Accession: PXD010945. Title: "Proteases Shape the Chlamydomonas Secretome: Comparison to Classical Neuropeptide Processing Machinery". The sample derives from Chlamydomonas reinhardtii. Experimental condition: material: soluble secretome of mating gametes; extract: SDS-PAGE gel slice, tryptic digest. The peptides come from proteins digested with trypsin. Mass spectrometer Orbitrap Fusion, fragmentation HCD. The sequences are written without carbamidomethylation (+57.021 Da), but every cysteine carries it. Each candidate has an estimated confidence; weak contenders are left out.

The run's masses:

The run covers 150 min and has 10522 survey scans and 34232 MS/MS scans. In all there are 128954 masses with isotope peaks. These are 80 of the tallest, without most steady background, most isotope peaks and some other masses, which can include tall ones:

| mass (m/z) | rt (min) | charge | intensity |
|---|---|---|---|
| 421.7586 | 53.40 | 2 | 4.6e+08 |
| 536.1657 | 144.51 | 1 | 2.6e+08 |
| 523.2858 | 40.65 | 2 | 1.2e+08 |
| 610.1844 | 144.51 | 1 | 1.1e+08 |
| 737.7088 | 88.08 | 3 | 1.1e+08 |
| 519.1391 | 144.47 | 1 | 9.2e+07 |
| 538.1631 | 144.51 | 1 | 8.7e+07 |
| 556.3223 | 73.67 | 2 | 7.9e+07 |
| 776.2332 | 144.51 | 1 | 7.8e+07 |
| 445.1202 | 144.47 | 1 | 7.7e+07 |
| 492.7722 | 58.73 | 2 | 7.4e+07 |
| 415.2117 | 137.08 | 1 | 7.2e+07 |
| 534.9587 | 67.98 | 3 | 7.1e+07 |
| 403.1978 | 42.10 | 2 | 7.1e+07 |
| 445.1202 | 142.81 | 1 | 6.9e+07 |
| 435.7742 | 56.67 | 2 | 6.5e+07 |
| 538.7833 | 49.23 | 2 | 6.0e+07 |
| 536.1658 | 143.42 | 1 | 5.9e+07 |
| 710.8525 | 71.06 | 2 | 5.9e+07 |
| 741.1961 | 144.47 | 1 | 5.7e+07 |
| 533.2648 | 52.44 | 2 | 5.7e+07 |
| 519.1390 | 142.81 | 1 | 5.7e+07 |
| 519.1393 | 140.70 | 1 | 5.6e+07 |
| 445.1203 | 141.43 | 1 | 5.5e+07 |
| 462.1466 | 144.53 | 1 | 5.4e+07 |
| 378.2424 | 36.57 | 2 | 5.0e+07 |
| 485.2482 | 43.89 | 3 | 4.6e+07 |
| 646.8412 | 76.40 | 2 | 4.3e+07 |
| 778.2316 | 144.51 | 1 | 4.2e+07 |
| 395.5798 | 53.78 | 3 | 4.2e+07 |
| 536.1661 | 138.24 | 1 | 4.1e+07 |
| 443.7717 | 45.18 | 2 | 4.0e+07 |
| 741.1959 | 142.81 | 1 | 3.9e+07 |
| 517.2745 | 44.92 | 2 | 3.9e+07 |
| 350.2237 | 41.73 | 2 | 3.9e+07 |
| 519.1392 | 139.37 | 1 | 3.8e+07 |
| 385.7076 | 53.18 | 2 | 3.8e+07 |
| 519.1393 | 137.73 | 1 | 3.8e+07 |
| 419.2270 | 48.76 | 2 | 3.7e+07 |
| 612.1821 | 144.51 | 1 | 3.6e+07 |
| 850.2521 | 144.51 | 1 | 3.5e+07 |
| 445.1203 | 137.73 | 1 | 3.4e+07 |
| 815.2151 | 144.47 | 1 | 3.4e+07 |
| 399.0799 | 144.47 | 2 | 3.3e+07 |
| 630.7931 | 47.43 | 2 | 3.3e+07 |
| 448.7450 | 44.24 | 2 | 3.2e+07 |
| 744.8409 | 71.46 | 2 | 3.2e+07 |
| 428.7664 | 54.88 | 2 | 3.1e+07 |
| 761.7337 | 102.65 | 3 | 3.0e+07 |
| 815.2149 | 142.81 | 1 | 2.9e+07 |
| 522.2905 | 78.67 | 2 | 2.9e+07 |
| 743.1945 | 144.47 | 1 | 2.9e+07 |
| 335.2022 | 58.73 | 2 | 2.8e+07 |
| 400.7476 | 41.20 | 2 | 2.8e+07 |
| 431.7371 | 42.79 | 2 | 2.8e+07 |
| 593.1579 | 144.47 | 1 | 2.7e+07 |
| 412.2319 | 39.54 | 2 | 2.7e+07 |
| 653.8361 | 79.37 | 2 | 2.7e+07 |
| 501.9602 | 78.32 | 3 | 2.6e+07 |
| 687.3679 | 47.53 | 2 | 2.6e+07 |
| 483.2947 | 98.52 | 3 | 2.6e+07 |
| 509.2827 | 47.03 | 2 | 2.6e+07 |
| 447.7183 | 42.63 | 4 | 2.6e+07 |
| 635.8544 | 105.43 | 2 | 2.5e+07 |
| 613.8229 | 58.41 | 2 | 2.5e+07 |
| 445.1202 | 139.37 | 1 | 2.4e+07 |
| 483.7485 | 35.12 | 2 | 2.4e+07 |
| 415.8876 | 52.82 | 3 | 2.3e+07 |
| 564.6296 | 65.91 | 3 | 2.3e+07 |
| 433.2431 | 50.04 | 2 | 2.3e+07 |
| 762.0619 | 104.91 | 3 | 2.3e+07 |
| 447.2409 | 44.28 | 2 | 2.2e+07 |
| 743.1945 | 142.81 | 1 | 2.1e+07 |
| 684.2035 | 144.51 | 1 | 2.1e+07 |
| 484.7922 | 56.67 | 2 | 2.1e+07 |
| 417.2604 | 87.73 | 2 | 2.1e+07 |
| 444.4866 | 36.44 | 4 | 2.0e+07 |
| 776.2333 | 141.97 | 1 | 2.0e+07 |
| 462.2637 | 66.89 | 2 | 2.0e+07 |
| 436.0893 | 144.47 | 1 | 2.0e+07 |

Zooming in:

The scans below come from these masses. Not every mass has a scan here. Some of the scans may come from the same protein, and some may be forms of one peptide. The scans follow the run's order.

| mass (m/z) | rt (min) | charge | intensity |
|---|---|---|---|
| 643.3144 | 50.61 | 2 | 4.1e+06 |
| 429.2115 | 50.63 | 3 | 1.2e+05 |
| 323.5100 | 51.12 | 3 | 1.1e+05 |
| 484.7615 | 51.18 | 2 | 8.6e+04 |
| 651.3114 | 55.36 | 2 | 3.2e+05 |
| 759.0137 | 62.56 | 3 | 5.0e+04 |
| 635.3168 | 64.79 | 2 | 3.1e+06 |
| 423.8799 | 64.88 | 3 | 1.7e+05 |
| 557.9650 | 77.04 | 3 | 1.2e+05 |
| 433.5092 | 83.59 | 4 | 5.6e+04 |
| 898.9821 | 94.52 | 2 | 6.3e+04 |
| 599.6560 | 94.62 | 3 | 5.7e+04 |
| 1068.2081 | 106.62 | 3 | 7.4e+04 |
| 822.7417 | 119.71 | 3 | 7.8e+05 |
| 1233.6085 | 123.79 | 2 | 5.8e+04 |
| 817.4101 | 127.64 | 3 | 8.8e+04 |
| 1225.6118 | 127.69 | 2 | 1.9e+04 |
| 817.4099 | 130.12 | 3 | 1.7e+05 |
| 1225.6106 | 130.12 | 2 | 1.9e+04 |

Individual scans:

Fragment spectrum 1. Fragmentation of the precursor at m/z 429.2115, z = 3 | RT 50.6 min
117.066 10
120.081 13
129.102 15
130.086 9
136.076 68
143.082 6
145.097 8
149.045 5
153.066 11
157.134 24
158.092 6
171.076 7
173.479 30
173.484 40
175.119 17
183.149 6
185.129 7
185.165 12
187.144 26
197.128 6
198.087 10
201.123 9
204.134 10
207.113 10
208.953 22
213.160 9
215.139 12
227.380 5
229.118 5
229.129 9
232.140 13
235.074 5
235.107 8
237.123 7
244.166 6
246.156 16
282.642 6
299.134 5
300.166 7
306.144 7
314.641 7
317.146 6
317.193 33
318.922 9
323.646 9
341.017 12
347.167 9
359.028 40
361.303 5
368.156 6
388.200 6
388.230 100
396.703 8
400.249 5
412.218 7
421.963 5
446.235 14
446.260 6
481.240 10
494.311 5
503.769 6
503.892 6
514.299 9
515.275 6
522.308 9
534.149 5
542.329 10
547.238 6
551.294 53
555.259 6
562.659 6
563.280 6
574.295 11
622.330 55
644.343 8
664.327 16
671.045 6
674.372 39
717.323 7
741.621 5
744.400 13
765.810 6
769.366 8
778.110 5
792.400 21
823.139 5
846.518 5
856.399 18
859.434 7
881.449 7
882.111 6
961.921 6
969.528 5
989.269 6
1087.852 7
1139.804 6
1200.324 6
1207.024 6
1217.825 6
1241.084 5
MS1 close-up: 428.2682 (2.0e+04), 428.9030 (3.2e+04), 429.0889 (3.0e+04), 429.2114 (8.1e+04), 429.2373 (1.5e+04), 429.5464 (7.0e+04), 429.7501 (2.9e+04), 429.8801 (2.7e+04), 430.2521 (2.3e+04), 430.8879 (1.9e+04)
Assignments:
175.119	y1 +R
246.156	y2 +A
317.193	y3 +A
388.230	y4 +A
551.294	y5 +Y
622.330	y6 +A
769.366	y7 +M[+15.9949]
856.399	y8 +S
317.146	b4
158.092	y1-NH3
229.129	y2-NH3
300.166	y3-NH3
792.400	y8-CH4SO
198.087	b3-H2O
299.134	b4-H2O
412.218	b5-H2O
717.323	b8-H2O
117.066	a2
306.144	AYA internal
136.076	immonium Y
Suggested sequence: GSATLSM[+15.9949]AYAAAR (confident, 99%)
From: malate dehydrogenase (MDH2, P93106)

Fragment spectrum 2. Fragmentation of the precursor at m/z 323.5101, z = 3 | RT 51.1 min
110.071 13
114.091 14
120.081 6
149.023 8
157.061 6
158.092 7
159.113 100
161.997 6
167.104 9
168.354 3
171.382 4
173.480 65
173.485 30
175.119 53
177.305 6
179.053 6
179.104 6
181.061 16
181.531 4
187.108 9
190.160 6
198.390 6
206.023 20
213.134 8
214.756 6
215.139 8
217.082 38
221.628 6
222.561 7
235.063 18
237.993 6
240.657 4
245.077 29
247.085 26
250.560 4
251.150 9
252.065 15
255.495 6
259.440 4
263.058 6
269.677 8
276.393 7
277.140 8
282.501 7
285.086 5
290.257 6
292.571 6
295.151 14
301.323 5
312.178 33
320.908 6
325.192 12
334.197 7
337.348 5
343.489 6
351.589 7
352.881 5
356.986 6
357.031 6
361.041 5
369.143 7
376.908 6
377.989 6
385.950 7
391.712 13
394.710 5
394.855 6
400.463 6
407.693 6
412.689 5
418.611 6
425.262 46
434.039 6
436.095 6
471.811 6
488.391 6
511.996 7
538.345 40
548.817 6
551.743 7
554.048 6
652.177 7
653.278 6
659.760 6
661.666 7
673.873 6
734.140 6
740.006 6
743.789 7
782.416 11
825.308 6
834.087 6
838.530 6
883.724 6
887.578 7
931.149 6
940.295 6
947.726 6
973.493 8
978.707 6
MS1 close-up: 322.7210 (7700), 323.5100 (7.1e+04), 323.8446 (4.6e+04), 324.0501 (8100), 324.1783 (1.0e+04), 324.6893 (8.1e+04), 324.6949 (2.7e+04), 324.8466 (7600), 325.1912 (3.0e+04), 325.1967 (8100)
Assignments:
175.119	y1 +R
312.178	y2 +H
425.262	y3 +L
213.134	y3 2+
538.345	y4 +L
269.677	y4 2+
334.197	y5 2+ +E
782.416	y6 +D
391.712	y6 2+
187.108	b2 +SV
158.092	y1-NH3
295.151	y2-NH3
325.192	y5-H2O 2+
159.113	a2
110.071	immonium H
Suggested sequence: SVDELLHR (confident, 99%)
From: Uncharacterized protein (CHLRE_13g563150v5, A8HR93)

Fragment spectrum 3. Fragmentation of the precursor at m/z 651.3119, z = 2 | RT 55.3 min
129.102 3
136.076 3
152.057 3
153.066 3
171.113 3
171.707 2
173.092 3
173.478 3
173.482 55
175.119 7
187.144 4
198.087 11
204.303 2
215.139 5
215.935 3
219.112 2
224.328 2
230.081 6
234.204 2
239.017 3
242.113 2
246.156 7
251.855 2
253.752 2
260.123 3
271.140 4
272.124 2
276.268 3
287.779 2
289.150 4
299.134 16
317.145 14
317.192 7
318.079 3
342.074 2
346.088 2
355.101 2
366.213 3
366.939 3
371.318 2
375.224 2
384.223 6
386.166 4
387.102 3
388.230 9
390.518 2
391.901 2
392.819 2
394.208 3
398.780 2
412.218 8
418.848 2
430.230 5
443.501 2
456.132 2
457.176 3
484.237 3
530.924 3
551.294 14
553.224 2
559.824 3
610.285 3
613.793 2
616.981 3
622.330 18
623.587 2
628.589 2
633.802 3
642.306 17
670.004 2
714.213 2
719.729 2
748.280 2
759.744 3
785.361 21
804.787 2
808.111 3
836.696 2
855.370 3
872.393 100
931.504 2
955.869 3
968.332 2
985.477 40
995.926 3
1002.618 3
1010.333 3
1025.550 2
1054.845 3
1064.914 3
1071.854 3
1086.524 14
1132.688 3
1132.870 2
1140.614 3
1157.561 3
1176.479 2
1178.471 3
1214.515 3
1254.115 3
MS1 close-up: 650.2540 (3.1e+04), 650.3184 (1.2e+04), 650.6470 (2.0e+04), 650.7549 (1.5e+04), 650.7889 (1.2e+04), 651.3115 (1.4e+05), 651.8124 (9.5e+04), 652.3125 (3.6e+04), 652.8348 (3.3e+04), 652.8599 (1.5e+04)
Against scan 1, this peptide measures about 16.00 Da heavier. Shared peaks include that scan's b4, y1, y2, y3, y4, y5 and y6. Shifted by that mass: scan 1's y7 to 785.361, y8 to 872.393.
Assignments:
175.119	y1 +R
246.156	y2 +A
317.192	y3 +A
388.230	y4 +A
551.294	y5 +Y
622.330	y6 +A
785.361	y7 +M[+31.9898]
872.393	y8 +S
985.477	y9 +L
1086.524	y10 +T
1157.561	y11 +A
317.145	b4
430.230	b5 +L
855.370	y8-NH3
484.237	y9-H2O 2+
613.793	y12-H2O 2+
198.087	b3-H2O
299.134	b4-H2O
412.218	b5-H2O
289.150	a4
642.306	p-H2O 2+
173.092	AT internal
187.144	TL-CO internal
215.139	TL internal
242.113	SAT-H2O internal
260.123	SAT internal
136.076	immonium Y
Suggested sequence: GSATLSM[+31.9898]AYAAAR (probable, 90%)
From: malate dehydrogenase (MDH2, P93106)

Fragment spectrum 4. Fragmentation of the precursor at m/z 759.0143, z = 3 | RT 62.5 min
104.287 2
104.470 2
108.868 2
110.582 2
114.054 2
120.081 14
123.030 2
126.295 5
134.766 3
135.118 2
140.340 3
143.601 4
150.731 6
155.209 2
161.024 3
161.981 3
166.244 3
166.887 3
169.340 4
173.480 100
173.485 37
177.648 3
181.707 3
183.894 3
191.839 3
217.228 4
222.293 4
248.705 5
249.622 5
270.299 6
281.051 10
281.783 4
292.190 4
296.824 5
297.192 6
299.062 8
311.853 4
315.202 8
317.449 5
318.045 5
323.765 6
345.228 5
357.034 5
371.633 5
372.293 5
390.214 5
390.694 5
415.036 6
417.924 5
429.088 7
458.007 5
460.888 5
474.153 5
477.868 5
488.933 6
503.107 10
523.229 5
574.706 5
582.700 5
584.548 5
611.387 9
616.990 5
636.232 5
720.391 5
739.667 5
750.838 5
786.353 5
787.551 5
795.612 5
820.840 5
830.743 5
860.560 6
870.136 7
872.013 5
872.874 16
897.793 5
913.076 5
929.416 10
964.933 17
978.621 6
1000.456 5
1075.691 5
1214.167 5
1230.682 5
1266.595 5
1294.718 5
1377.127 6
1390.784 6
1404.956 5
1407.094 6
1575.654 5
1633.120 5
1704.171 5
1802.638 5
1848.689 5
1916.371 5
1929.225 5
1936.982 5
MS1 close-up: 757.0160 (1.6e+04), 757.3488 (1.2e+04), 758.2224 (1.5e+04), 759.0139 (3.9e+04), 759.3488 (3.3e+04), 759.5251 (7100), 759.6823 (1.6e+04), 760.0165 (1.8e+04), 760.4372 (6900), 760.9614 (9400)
Assignments:
315.202	y3 +PAK
611.387	y6 +PAK
750.838	y13 2+
872.874	y15 2+ +DE
929.416	y16 2+ +L
964.933	y17 2+ +A
1000.456	y18 2+ +A
297.192	y3-H2O
120.081	immonium F
Suggested sequence: AGFAALDEDEEEEEEPAKPAK (probable, 90%)
From: Eukaryotic translation initiation factor 5B (CHLRE_02g078100v5, A0A2K3E0D8)

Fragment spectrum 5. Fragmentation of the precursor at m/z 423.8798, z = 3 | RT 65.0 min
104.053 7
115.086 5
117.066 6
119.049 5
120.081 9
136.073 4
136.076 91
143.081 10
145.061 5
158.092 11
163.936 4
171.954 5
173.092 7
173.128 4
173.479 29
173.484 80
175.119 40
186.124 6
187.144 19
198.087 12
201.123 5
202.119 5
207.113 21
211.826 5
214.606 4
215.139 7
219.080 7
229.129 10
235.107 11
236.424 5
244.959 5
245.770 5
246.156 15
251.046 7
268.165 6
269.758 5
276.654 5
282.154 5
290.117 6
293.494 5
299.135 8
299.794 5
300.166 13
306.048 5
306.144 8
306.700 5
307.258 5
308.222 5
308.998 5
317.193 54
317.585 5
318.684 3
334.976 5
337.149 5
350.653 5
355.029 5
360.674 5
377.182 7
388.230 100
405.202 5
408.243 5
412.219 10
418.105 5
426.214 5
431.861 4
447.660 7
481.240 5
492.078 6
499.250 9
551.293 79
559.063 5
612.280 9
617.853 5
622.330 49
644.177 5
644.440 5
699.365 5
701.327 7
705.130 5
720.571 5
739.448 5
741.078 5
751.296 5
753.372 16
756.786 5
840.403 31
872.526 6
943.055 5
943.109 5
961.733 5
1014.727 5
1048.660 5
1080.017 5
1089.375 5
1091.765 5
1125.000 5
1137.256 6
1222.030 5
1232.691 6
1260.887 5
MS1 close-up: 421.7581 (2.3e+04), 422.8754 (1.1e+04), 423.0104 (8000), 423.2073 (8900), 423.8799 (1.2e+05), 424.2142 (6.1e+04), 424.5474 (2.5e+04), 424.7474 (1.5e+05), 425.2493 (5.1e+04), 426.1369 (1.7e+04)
Relative to scan 1, the neutral mass is about 16.00 Da lighter. Recurring here: that scan's y1, y2, y3, y4, y5 and y6. Shifted by that mass: scan 1's y7 to 753.372, y8 to 840.403.
Assignments:
175.119	y1 +R
246.156	y2 +A
317.193	y3 +A
388.230	y4 +A
551.293	y5 +Y
622.330	y6 +A
753.372	y7 +M
840.403	y8 +S
145.061	b2 +GS
158.092	y1-NH3
229.129	y2-NH3
300.166	y3-NH3
198.087	b3-H2O
299.135	b4-H2O
412.219	b5-H2O
499.250	b6-H2O
701.327	b8-H2O
117.066	a2
115.086	AA-CO internal
143.081	AA internal
173.092	AT internal
173.128	LS-CO internal
187.144	TL-CO internal
201.123	LS internal
207.113	AY-CO internal
215.139	TL internal
219.080	SM internal
235.107	AY internal
290.117	SMA internal
306.144	AYA internal
377.182	AYAA internal
104.053	immonium M
136.076	immonium Y
Suggested sequence: GSATLSMAYAAAR (confident, 99%)
From: malate dehydrogenase (MDH2, P93106)

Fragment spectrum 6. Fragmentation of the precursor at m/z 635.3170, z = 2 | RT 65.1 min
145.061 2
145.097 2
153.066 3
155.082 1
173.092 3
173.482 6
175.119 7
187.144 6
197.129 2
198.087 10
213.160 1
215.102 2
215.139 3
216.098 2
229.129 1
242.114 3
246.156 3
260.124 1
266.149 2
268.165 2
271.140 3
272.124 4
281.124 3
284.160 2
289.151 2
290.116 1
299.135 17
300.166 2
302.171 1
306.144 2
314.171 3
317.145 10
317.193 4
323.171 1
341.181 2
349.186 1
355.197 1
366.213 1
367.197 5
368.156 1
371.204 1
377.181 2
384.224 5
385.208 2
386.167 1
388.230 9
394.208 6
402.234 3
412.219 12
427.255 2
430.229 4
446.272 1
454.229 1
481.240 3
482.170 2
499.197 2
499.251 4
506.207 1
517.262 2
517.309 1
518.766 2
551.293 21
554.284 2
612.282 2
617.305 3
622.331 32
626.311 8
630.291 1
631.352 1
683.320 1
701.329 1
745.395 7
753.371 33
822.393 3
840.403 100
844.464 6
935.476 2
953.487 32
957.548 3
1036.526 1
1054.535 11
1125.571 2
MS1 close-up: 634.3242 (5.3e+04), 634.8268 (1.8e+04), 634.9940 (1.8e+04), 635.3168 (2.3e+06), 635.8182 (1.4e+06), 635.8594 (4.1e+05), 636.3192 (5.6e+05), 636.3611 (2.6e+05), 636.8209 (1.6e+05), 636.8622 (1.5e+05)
The same neutral mass as scan 5, in a different charge state and at about the same time. Shared peaks include that scan's y1, y2, y3, y4, y5, y6, y7 and y8.
Assignments:
175.119	y1 +R
246.156	y2 +A
317.193	y3 +A
388.230	y4 +A
551.293	y5 +Y
622.331	y6 +A
753.371	y7 +M
840.403	y8 +S
953.487	y9 +L
1054.535	y10 +T
1125.571	y11 +A
145.061	b2 +GS
216.098	b3 +A
317.145	b4 +T
430.229	b5 +L
517.262	b6 +S
229.129	y2-NH3
300.166	y3-NH3
371.204	y4-NH3
822.393	y8-H2O
935.476	y9-H2O
1036.526	y10-H2O
518.766	y10-H2O 2+
554.284	y11-H2O 2+
198.087	b3-H2O
299.135	b4-H2O
412.219	b5-H2O
499.251	b6-H2O
630.291	b7-H2O
701.329	b8-H2O
289.151	a4
402.234	a5
626.311	p-H2O 2+
145.097	AT-CO internal
155.082	AT-H2O internal
173.092	AT internal
187.144	TL-CO internal
197.129	TL-H2O internal
215.139	TL internal
242.114	SAT-H2O internal
260.124	SAT internal
284.160	TLS-H2O internal
290.116	SMA internal
302.171	TLS internal
306.144	AYA internal
377.181	AYAA internal
Suggested sequence: GSATLSMAYAAAR (confident, 99%)
From: malate dehydrogenase (MDH2, P93106)

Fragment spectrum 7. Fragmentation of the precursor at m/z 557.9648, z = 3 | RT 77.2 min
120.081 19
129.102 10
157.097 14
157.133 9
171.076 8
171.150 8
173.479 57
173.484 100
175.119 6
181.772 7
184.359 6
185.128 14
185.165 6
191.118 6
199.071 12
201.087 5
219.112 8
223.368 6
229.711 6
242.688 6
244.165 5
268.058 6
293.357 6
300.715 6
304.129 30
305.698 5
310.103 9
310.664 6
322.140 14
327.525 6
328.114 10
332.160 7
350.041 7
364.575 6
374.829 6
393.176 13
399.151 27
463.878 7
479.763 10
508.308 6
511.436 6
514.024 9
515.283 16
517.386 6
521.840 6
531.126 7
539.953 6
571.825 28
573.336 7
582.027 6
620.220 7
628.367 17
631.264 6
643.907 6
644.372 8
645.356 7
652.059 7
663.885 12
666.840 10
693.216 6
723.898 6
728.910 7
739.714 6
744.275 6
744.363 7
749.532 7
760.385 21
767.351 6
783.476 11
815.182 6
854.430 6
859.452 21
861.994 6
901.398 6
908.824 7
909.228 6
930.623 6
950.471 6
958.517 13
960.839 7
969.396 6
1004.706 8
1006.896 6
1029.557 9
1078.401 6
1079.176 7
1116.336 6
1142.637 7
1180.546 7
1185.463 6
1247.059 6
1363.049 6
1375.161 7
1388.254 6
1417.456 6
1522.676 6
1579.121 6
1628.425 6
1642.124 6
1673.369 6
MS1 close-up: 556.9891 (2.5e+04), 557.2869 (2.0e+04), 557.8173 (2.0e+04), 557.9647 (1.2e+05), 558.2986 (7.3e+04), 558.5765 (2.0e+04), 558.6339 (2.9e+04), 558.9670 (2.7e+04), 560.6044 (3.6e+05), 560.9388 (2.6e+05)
Assignments:
244.165	y2 +PK
645.356	y6
760.385	y7 +D
859.452	y8 +V
958.517	y9 +V
479.763	y9 2+
1029.557	y10 +A
515.283	y10 2+
1142.637	y11 +I
571.825	y11 2+
628.367	y12 2+ +I
663.885	y13 2+ +A
129.102	y1-H2O
199.071	b2-H2O
328.114	b3-H2O
399.151	b4-H2O
Suggested sequence: ESEAIIAVVDSADKPK (confident, 99%)
From: Era-type G domain-containing protein (CHLRE_02g141706v5, A0A2K3E4B6)

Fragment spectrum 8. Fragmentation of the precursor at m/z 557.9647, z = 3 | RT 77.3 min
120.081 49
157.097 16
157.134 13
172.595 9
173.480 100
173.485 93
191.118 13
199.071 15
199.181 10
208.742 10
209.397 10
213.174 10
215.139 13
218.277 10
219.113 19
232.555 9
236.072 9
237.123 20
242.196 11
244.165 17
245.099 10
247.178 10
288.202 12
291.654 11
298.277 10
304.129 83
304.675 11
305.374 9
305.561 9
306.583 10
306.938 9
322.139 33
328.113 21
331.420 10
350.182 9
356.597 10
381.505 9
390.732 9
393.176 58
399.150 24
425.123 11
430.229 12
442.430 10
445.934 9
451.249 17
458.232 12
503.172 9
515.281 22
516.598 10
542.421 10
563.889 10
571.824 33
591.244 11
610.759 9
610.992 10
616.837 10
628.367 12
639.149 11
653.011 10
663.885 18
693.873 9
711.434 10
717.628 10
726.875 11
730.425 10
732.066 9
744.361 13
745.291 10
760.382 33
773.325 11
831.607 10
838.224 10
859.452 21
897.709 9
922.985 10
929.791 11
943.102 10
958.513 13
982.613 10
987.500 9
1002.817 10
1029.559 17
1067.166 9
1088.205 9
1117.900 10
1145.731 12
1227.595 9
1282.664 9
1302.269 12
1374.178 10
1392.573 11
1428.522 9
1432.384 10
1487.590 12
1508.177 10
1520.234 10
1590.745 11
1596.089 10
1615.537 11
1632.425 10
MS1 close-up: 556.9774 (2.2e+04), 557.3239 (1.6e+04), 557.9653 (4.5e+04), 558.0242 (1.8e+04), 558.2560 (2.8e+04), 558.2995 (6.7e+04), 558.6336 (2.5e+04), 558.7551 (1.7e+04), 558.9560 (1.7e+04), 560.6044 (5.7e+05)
Same precursor as scan 7 and at about the same time. The peaks in common include that scan's y7, y8, y9, y10, y10 2+, y11 2+, y12 2+ and y13 2+.
Assignments:
244.165	y2 +PK
760.382	y7
859.452	y8 +V
430.229	y8 2+
958.513	y9 +V
1029.559	y10 +A
515.281	y10 2+
571.824	y11 2+ +I
628.367	y12 2+ +I
663.885	y13 2+ +A
199.071	b2-H2O
328.113	b3-H2O
399.150	b4-H2O
Suggested sequence: ESEAIIAVVDSADKPK (confident, 99%)
From: Era-type G domain-containing protein (CHLRE_02g141706v5, A0A2K3E4B6)

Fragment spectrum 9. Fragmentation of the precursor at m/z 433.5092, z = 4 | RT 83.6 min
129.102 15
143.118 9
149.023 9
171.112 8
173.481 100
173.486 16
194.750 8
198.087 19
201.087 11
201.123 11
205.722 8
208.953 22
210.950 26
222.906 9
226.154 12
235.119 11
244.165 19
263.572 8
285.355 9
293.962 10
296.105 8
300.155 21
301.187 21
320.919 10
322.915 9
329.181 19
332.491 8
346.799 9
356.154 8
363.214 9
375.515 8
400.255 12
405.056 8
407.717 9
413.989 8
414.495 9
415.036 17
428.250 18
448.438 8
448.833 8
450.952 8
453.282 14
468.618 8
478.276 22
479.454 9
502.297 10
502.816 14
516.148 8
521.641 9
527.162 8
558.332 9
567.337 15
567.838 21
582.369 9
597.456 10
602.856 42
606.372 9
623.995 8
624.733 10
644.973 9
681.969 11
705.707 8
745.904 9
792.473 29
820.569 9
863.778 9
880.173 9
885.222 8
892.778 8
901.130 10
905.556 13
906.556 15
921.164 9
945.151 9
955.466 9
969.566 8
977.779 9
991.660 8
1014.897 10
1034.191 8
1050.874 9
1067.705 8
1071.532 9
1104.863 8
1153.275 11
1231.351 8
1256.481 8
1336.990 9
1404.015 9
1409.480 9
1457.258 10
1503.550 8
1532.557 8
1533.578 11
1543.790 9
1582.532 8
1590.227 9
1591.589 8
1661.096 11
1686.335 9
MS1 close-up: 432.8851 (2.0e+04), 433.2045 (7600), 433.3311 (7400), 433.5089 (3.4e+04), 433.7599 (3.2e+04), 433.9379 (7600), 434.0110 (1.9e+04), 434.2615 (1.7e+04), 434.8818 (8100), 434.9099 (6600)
Assignments:
244.165	y2 +PK
478.276	y4 +PH
606.372	y5 +K
792.473	y7 +SV
905.556	y8 +L
453.282	y8 2+
502.816	y9 2+ +V
567.337	y10 2+ +E
602.856	y11 2+ +A
329.181	b4
428.250	b5 +V
129.102	y1-H2O
226.154	y2-H2O
363.214	y3-H2O
558.332	y10-H2O 2+
198.087	b3-H2O
301.187	a4
400.255	a5
300.155	VAE internal
567.838	y10 2+ 13C
Suggested sequence: ASGLVVAEVLSVKPHPK (confident, 99%)
From: Eukaryotic translation initiation factor 5B (CHLRE_02g078100v5, A0A2K3E0D8)

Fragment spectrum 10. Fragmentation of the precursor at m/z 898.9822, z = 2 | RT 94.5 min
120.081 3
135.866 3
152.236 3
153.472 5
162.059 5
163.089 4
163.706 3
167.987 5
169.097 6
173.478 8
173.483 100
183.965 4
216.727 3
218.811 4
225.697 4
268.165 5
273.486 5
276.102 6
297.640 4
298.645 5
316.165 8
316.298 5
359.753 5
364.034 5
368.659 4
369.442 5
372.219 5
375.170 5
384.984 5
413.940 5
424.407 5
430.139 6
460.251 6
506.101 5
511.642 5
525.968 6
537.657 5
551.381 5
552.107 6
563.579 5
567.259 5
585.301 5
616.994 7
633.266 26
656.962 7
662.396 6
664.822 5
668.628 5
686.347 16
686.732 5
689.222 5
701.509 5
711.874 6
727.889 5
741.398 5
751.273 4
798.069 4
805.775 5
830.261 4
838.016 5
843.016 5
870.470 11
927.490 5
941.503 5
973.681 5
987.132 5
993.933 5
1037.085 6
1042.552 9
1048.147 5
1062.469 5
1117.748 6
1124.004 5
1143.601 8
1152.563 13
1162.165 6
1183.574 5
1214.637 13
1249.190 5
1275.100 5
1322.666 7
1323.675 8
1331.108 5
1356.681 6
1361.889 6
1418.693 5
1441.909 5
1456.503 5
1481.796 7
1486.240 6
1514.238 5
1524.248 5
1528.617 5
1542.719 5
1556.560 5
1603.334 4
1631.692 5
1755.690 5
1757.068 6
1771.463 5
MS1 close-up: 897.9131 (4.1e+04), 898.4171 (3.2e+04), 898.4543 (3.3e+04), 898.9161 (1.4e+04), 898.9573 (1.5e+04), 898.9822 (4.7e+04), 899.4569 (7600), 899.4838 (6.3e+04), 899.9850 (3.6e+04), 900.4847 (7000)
Assignments:
686.347	y6
870.470	y8 +AL
941.503	y9 +A
1042.552	y10 +T
1143.601	y11 +T
1214.637	y12 +A
1481.796	y15 +PAV
741.398	y15 2+
169.097	b2 +AP
316.165	b3 +F
927.490	b10
120.081	immonium F
Suggested sequence: APFPAVATTAALPVEADR (probable, 90%)
From: Uncharacterized protein (CHLRE_13g563150v5, A8HR93)

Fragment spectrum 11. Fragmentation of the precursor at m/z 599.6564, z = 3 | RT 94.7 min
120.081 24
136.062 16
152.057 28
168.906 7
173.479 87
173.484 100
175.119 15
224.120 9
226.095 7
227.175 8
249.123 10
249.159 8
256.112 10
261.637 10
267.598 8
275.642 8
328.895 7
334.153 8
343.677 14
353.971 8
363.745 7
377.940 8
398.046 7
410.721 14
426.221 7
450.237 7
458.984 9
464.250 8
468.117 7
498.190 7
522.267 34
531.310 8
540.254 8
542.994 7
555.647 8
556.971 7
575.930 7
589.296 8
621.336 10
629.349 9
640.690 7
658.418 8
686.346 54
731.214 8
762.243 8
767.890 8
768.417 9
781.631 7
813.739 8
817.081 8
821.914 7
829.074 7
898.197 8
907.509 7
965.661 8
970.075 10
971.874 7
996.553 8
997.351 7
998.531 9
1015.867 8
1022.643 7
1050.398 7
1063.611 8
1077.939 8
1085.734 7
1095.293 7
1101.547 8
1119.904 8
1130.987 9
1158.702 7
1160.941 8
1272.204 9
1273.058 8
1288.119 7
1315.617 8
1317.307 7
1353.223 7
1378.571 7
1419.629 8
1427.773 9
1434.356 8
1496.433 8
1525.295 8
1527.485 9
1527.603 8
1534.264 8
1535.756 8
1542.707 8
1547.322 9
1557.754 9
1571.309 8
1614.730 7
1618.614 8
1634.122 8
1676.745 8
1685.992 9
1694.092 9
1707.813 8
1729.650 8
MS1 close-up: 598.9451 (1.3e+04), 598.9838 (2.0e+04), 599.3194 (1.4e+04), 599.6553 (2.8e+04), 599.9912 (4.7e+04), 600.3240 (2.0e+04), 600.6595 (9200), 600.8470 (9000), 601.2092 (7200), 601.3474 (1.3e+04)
Assignments:
175.119	y1 +R
589.296	y5
686.346	y6 +P
343.677	y6 2+
998.531	b11
120.081	immonium F
Suggested sequence: APFPAVATTAALPVEADR (possible, 60%); anything else (possible, 40%)
From: Uncharacterized protein (CHLRE_13g563150v5, A8HR93), if the peptide is right

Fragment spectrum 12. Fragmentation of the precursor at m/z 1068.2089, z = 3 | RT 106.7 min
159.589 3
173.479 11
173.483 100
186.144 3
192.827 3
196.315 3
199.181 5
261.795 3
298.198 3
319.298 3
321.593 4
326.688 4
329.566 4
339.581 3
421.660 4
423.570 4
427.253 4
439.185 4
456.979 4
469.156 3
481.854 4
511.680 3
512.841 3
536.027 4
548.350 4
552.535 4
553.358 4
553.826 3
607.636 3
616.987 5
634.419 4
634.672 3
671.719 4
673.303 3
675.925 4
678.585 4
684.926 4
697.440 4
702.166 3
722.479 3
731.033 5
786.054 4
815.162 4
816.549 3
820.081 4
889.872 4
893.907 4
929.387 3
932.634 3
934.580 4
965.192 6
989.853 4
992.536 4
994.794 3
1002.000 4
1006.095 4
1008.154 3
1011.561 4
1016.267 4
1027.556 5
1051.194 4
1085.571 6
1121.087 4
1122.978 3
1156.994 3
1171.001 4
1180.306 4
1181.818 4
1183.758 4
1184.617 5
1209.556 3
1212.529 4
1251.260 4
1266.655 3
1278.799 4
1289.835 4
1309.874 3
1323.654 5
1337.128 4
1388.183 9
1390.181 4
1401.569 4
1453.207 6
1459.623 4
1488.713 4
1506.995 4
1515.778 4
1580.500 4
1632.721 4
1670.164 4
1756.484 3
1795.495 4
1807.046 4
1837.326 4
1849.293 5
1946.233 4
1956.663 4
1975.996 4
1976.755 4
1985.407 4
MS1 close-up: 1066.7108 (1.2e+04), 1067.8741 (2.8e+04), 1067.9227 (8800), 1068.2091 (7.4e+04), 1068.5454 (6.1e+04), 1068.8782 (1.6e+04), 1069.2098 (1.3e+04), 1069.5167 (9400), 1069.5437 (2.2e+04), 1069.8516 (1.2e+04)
Assignments:
1027.556	y22 2+
1184.617	y26 2+
1323.654	y28 2+ +DY
1388.183	y29 2+ +E
427.253	b4
199.181	a2
Suggested sequence: LLAEEDYGAADAGATAGRPLLAAAGPDAEGLFK as its M+1 isotope (possible, 60%); anything else (possible, 40%)
From: Uncharacterized protein (CHLRE_13g563150v5, A8HR93), if the peptide is right

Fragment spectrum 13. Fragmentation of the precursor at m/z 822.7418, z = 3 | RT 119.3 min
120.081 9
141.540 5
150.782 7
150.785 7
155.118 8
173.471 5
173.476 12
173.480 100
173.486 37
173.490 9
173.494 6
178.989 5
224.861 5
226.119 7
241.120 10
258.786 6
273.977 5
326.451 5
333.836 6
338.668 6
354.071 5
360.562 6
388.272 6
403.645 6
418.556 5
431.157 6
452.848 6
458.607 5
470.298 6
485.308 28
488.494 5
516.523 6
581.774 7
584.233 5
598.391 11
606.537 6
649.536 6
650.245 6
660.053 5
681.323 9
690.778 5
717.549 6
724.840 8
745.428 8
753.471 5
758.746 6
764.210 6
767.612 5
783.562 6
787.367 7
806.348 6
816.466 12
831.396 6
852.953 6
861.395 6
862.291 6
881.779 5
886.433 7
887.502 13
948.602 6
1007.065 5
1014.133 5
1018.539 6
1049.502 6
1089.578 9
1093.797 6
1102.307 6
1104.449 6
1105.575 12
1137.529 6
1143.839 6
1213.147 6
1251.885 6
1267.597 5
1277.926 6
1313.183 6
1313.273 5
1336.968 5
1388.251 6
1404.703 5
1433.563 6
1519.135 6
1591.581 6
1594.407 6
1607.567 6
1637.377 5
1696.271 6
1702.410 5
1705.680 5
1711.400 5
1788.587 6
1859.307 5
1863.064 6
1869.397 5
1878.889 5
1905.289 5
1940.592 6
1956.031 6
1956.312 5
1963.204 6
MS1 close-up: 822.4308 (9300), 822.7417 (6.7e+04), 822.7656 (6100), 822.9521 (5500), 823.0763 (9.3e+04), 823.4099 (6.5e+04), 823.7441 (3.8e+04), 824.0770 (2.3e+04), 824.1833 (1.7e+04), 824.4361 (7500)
Assignments:
485.308	y4
598.391	y5 +L
745.428	y6 +M[+15.9949]
816.466	y7 +A
887.502	y8 +A
1105.575	y10 +AM[+15.9949]
886.433	b9
120.081	immonium F
Suggested sequence: VMGLGELDAFEQAAM[+15.9949]AAM[+15.9949]LPQLK (possible, 50%); VM[+15.9949]GLGELDAFEQAAMAAM[+15.9949]LPQLK (possible, 40%)
The fragments leave the site open.
From: malate dehydrogenase (MDH2, P93106)

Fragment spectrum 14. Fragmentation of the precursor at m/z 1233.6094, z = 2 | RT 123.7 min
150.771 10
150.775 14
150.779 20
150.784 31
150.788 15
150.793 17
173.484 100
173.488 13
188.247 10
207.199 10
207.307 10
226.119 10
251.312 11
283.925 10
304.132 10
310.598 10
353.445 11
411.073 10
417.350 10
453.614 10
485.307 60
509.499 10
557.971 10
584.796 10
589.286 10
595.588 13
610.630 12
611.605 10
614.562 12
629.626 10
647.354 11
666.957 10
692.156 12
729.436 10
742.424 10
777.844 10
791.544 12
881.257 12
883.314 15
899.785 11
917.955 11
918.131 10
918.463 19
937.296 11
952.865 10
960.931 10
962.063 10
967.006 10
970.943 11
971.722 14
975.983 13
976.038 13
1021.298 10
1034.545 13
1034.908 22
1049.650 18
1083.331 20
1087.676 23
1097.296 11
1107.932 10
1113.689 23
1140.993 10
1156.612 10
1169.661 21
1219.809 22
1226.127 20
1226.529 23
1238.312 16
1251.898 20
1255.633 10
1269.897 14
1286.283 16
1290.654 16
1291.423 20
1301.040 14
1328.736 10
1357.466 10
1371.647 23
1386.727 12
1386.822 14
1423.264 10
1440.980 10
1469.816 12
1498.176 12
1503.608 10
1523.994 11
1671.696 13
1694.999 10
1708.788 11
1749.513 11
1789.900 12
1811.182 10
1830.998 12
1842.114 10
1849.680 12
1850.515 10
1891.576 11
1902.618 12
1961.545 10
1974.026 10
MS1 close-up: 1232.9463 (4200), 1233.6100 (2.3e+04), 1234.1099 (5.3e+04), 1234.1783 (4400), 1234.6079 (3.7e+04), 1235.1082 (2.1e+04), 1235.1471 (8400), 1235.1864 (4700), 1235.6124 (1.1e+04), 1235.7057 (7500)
Assignments:
485.307	y4
729.436	y6 +ML
304.132	b3 +VM[+15.9949]G
Suggested sequence: VM[+15.9949]GLGELDAFEQAAM[+15.9949]AAMLPQLK (possible, 50%); VMGLGELDAFEQAAM[+15.9949]AAM[+15.9949]LPQLK (unlikely, 5%); anything else (possible, 45%)
The fragments leave the site open.
From: malate dehydrogenase (MDH2, P93106), if the peptide is right

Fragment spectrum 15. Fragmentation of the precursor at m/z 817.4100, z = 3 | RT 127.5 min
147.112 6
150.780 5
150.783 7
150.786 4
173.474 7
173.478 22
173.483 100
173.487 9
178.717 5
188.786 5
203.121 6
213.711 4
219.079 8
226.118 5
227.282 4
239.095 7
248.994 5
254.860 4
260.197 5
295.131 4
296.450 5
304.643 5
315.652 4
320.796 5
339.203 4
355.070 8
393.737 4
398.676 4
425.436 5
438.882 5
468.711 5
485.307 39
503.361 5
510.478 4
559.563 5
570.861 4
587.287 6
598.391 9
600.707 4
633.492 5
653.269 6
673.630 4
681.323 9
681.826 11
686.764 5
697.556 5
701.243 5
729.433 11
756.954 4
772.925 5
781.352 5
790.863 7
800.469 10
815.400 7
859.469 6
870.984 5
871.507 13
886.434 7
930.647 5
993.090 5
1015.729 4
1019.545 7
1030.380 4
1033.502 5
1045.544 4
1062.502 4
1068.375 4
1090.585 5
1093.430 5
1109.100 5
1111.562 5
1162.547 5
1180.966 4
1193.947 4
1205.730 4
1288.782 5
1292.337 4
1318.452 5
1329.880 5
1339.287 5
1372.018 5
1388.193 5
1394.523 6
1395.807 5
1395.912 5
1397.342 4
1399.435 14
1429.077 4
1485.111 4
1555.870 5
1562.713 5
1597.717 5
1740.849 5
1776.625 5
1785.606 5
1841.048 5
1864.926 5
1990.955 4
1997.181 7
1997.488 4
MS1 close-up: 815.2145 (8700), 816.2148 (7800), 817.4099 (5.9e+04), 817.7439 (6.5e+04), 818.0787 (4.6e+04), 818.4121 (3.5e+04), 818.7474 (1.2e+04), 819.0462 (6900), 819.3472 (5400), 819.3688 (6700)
Assignments:
147.112	y1 +K
260.197	y2 +L
485.307	y4 +PQ
598.391	y5 +L
729.433	y6 +M
800.469	y7 +A
871.507	y8 +A
587.287	b6
815.400	b8 +LD
886.434	b9 +A
1033.502	b10 +F
1162.547	b11 +E
203.121	a2
Suggested sequence: VMGLGELDAFEQAAM[+15.9949]AAMLPQLK (confident, 99%)
From: malate dehydrogenase (MDH2, P93106)

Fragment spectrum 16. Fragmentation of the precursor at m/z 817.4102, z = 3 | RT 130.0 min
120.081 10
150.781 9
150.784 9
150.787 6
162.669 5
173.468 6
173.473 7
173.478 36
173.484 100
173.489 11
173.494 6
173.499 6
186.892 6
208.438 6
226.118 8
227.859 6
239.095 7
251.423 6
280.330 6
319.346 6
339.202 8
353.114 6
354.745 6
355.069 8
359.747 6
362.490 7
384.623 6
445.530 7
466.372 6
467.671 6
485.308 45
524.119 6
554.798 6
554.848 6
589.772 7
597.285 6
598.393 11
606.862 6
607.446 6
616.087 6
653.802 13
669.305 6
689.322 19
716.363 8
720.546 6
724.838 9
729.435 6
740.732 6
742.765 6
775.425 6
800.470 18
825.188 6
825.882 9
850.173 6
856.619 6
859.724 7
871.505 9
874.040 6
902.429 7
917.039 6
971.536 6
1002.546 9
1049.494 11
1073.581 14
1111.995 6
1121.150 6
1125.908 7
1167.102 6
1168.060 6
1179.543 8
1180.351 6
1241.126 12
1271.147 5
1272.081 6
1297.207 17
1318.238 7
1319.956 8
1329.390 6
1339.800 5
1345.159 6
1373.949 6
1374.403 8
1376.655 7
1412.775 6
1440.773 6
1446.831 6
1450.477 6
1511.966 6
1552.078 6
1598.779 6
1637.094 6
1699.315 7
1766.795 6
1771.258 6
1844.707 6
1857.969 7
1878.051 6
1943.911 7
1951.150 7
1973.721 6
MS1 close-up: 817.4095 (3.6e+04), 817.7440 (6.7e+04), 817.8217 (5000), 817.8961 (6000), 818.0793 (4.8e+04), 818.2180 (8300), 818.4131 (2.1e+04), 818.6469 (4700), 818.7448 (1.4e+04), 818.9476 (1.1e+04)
The same precursor as scan 15, but 2 min later. A modification may sit on another residue here, which would move the fragments between the two sites. Recurring here: that scan's y4, y5, y6, y7 and y8.
Assignments:
485.308	y4
598.393	y5 +L
729.435	y6 +M
800.470	y7 +A
871.505	y8 +A
1002.546	y9 +M
1073.581	y10 +A
716.363	b7
902.429	b9 +DA
1049.494	b10 +F
120.081	immonium F
Suggested sequence: VM[+15.9949]GLGELDAFEQAAMAAMLPQLK (probable, 90%)
From: malate dehydrogenase (MDH2, P93106)

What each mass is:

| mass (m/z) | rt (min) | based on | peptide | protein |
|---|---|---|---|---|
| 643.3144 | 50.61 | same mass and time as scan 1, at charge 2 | GSATLSM[+15.9949]AYAAAR | MDH2 |
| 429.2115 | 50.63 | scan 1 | GSATLSM[+15.9949]AYAAAR | MDH2 |
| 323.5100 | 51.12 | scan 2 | SVDELLHR | Uncharacterized protein (A8HR93) |
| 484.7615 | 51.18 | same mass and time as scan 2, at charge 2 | SVDELLHR | Uncharacterized protein (A8HR93) |
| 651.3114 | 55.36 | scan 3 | GSATLSM[+31.9898]AYAAAR | MDH2 |
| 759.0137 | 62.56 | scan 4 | AGFAALDEDEEEEEEPAKPAK | Eukaryotic translation initiation factor 5B (A0A2K3E0D8) |
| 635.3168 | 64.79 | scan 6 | GSATLSMAYAAAR | MDH2 |
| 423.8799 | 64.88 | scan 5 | GSATLSMAYAAAR | MDH2 |
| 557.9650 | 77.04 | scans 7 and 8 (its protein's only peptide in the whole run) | ESEAIIAVVDSADKPK | Era-type G domain-containing protein (A0A2K3E4B6) (rests on one peptide) |
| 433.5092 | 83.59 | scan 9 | ASGLVVAEVLSVKPHPK | Eukaryotic translation initiation factor 5B (A0A2K3E0D8) |
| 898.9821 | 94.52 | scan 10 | APFPAVATTAALPVEADR | Uncharacterized protein (A8HR93) |
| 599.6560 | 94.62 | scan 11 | APFPAVATTAALPVEADR (uncertain) | Uncharacterized protein (A8HR93), if the peptide is right |
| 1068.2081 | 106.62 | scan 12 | LLAEEDYGAADAGATAGRPLLAAAGPDAEGLFK as its M+1 isotope (uncertain) | Uncharacterized protein (A8HR93), if the peptide is right |
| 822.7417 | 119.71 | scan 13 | VMGLGELDAFEQAAM[+15.9949]AAM[+15.9949]LPQLK (site uncertain) | MDH2 |
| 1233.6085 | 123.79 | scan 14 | VM[+15.9949]GLGELDAFEQAAM[+15.9949]AAMLPQLK (uncertain) | MDH2, if the peptide is right |
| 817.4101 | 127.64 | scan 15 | VMGLGELDAFEQAAM[+15.9949]AAMLPQLK | MDH2 |
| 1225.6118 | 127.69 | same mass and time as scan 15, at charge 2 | VMGLGELDAFEQAAM[+15.9949]AAMLPQLK | MDH2 |
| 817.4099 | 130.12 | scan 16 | VM[+15.9949]GLGELDAFEQAAMAAMLPQLK | MDH2 |
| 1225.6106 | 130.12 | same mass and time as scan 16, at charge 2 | VM[+15.9949]GLGELDAFEQAAMAAMLPQLK | MDH2 |

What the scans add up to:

- Scans 1, 3, 5, 6, 13, 15 and 16: 2 peptides of malate dehydrogenase (MDH2, P93106). These scans cover residues 257-269 and 315-337 of its 355 residues. Scan 14 may belong here too.
- Scans 2 and 10: 2 peptides of Uncharacterized protein (CHLRE_13g563150v5, A8HR93). These scans cover residues 131-138 and 274-291 of its 371 residues. Scans 11 and 12 may belong here too.
- Scans 4 and 9: 2 peptides of Eukaryotic translation initiation factor 5B (CHLRE_02g078100v5, A0A2K3E0D8). These scans cover residues 138-158 and 160-176 of its 1659 residues.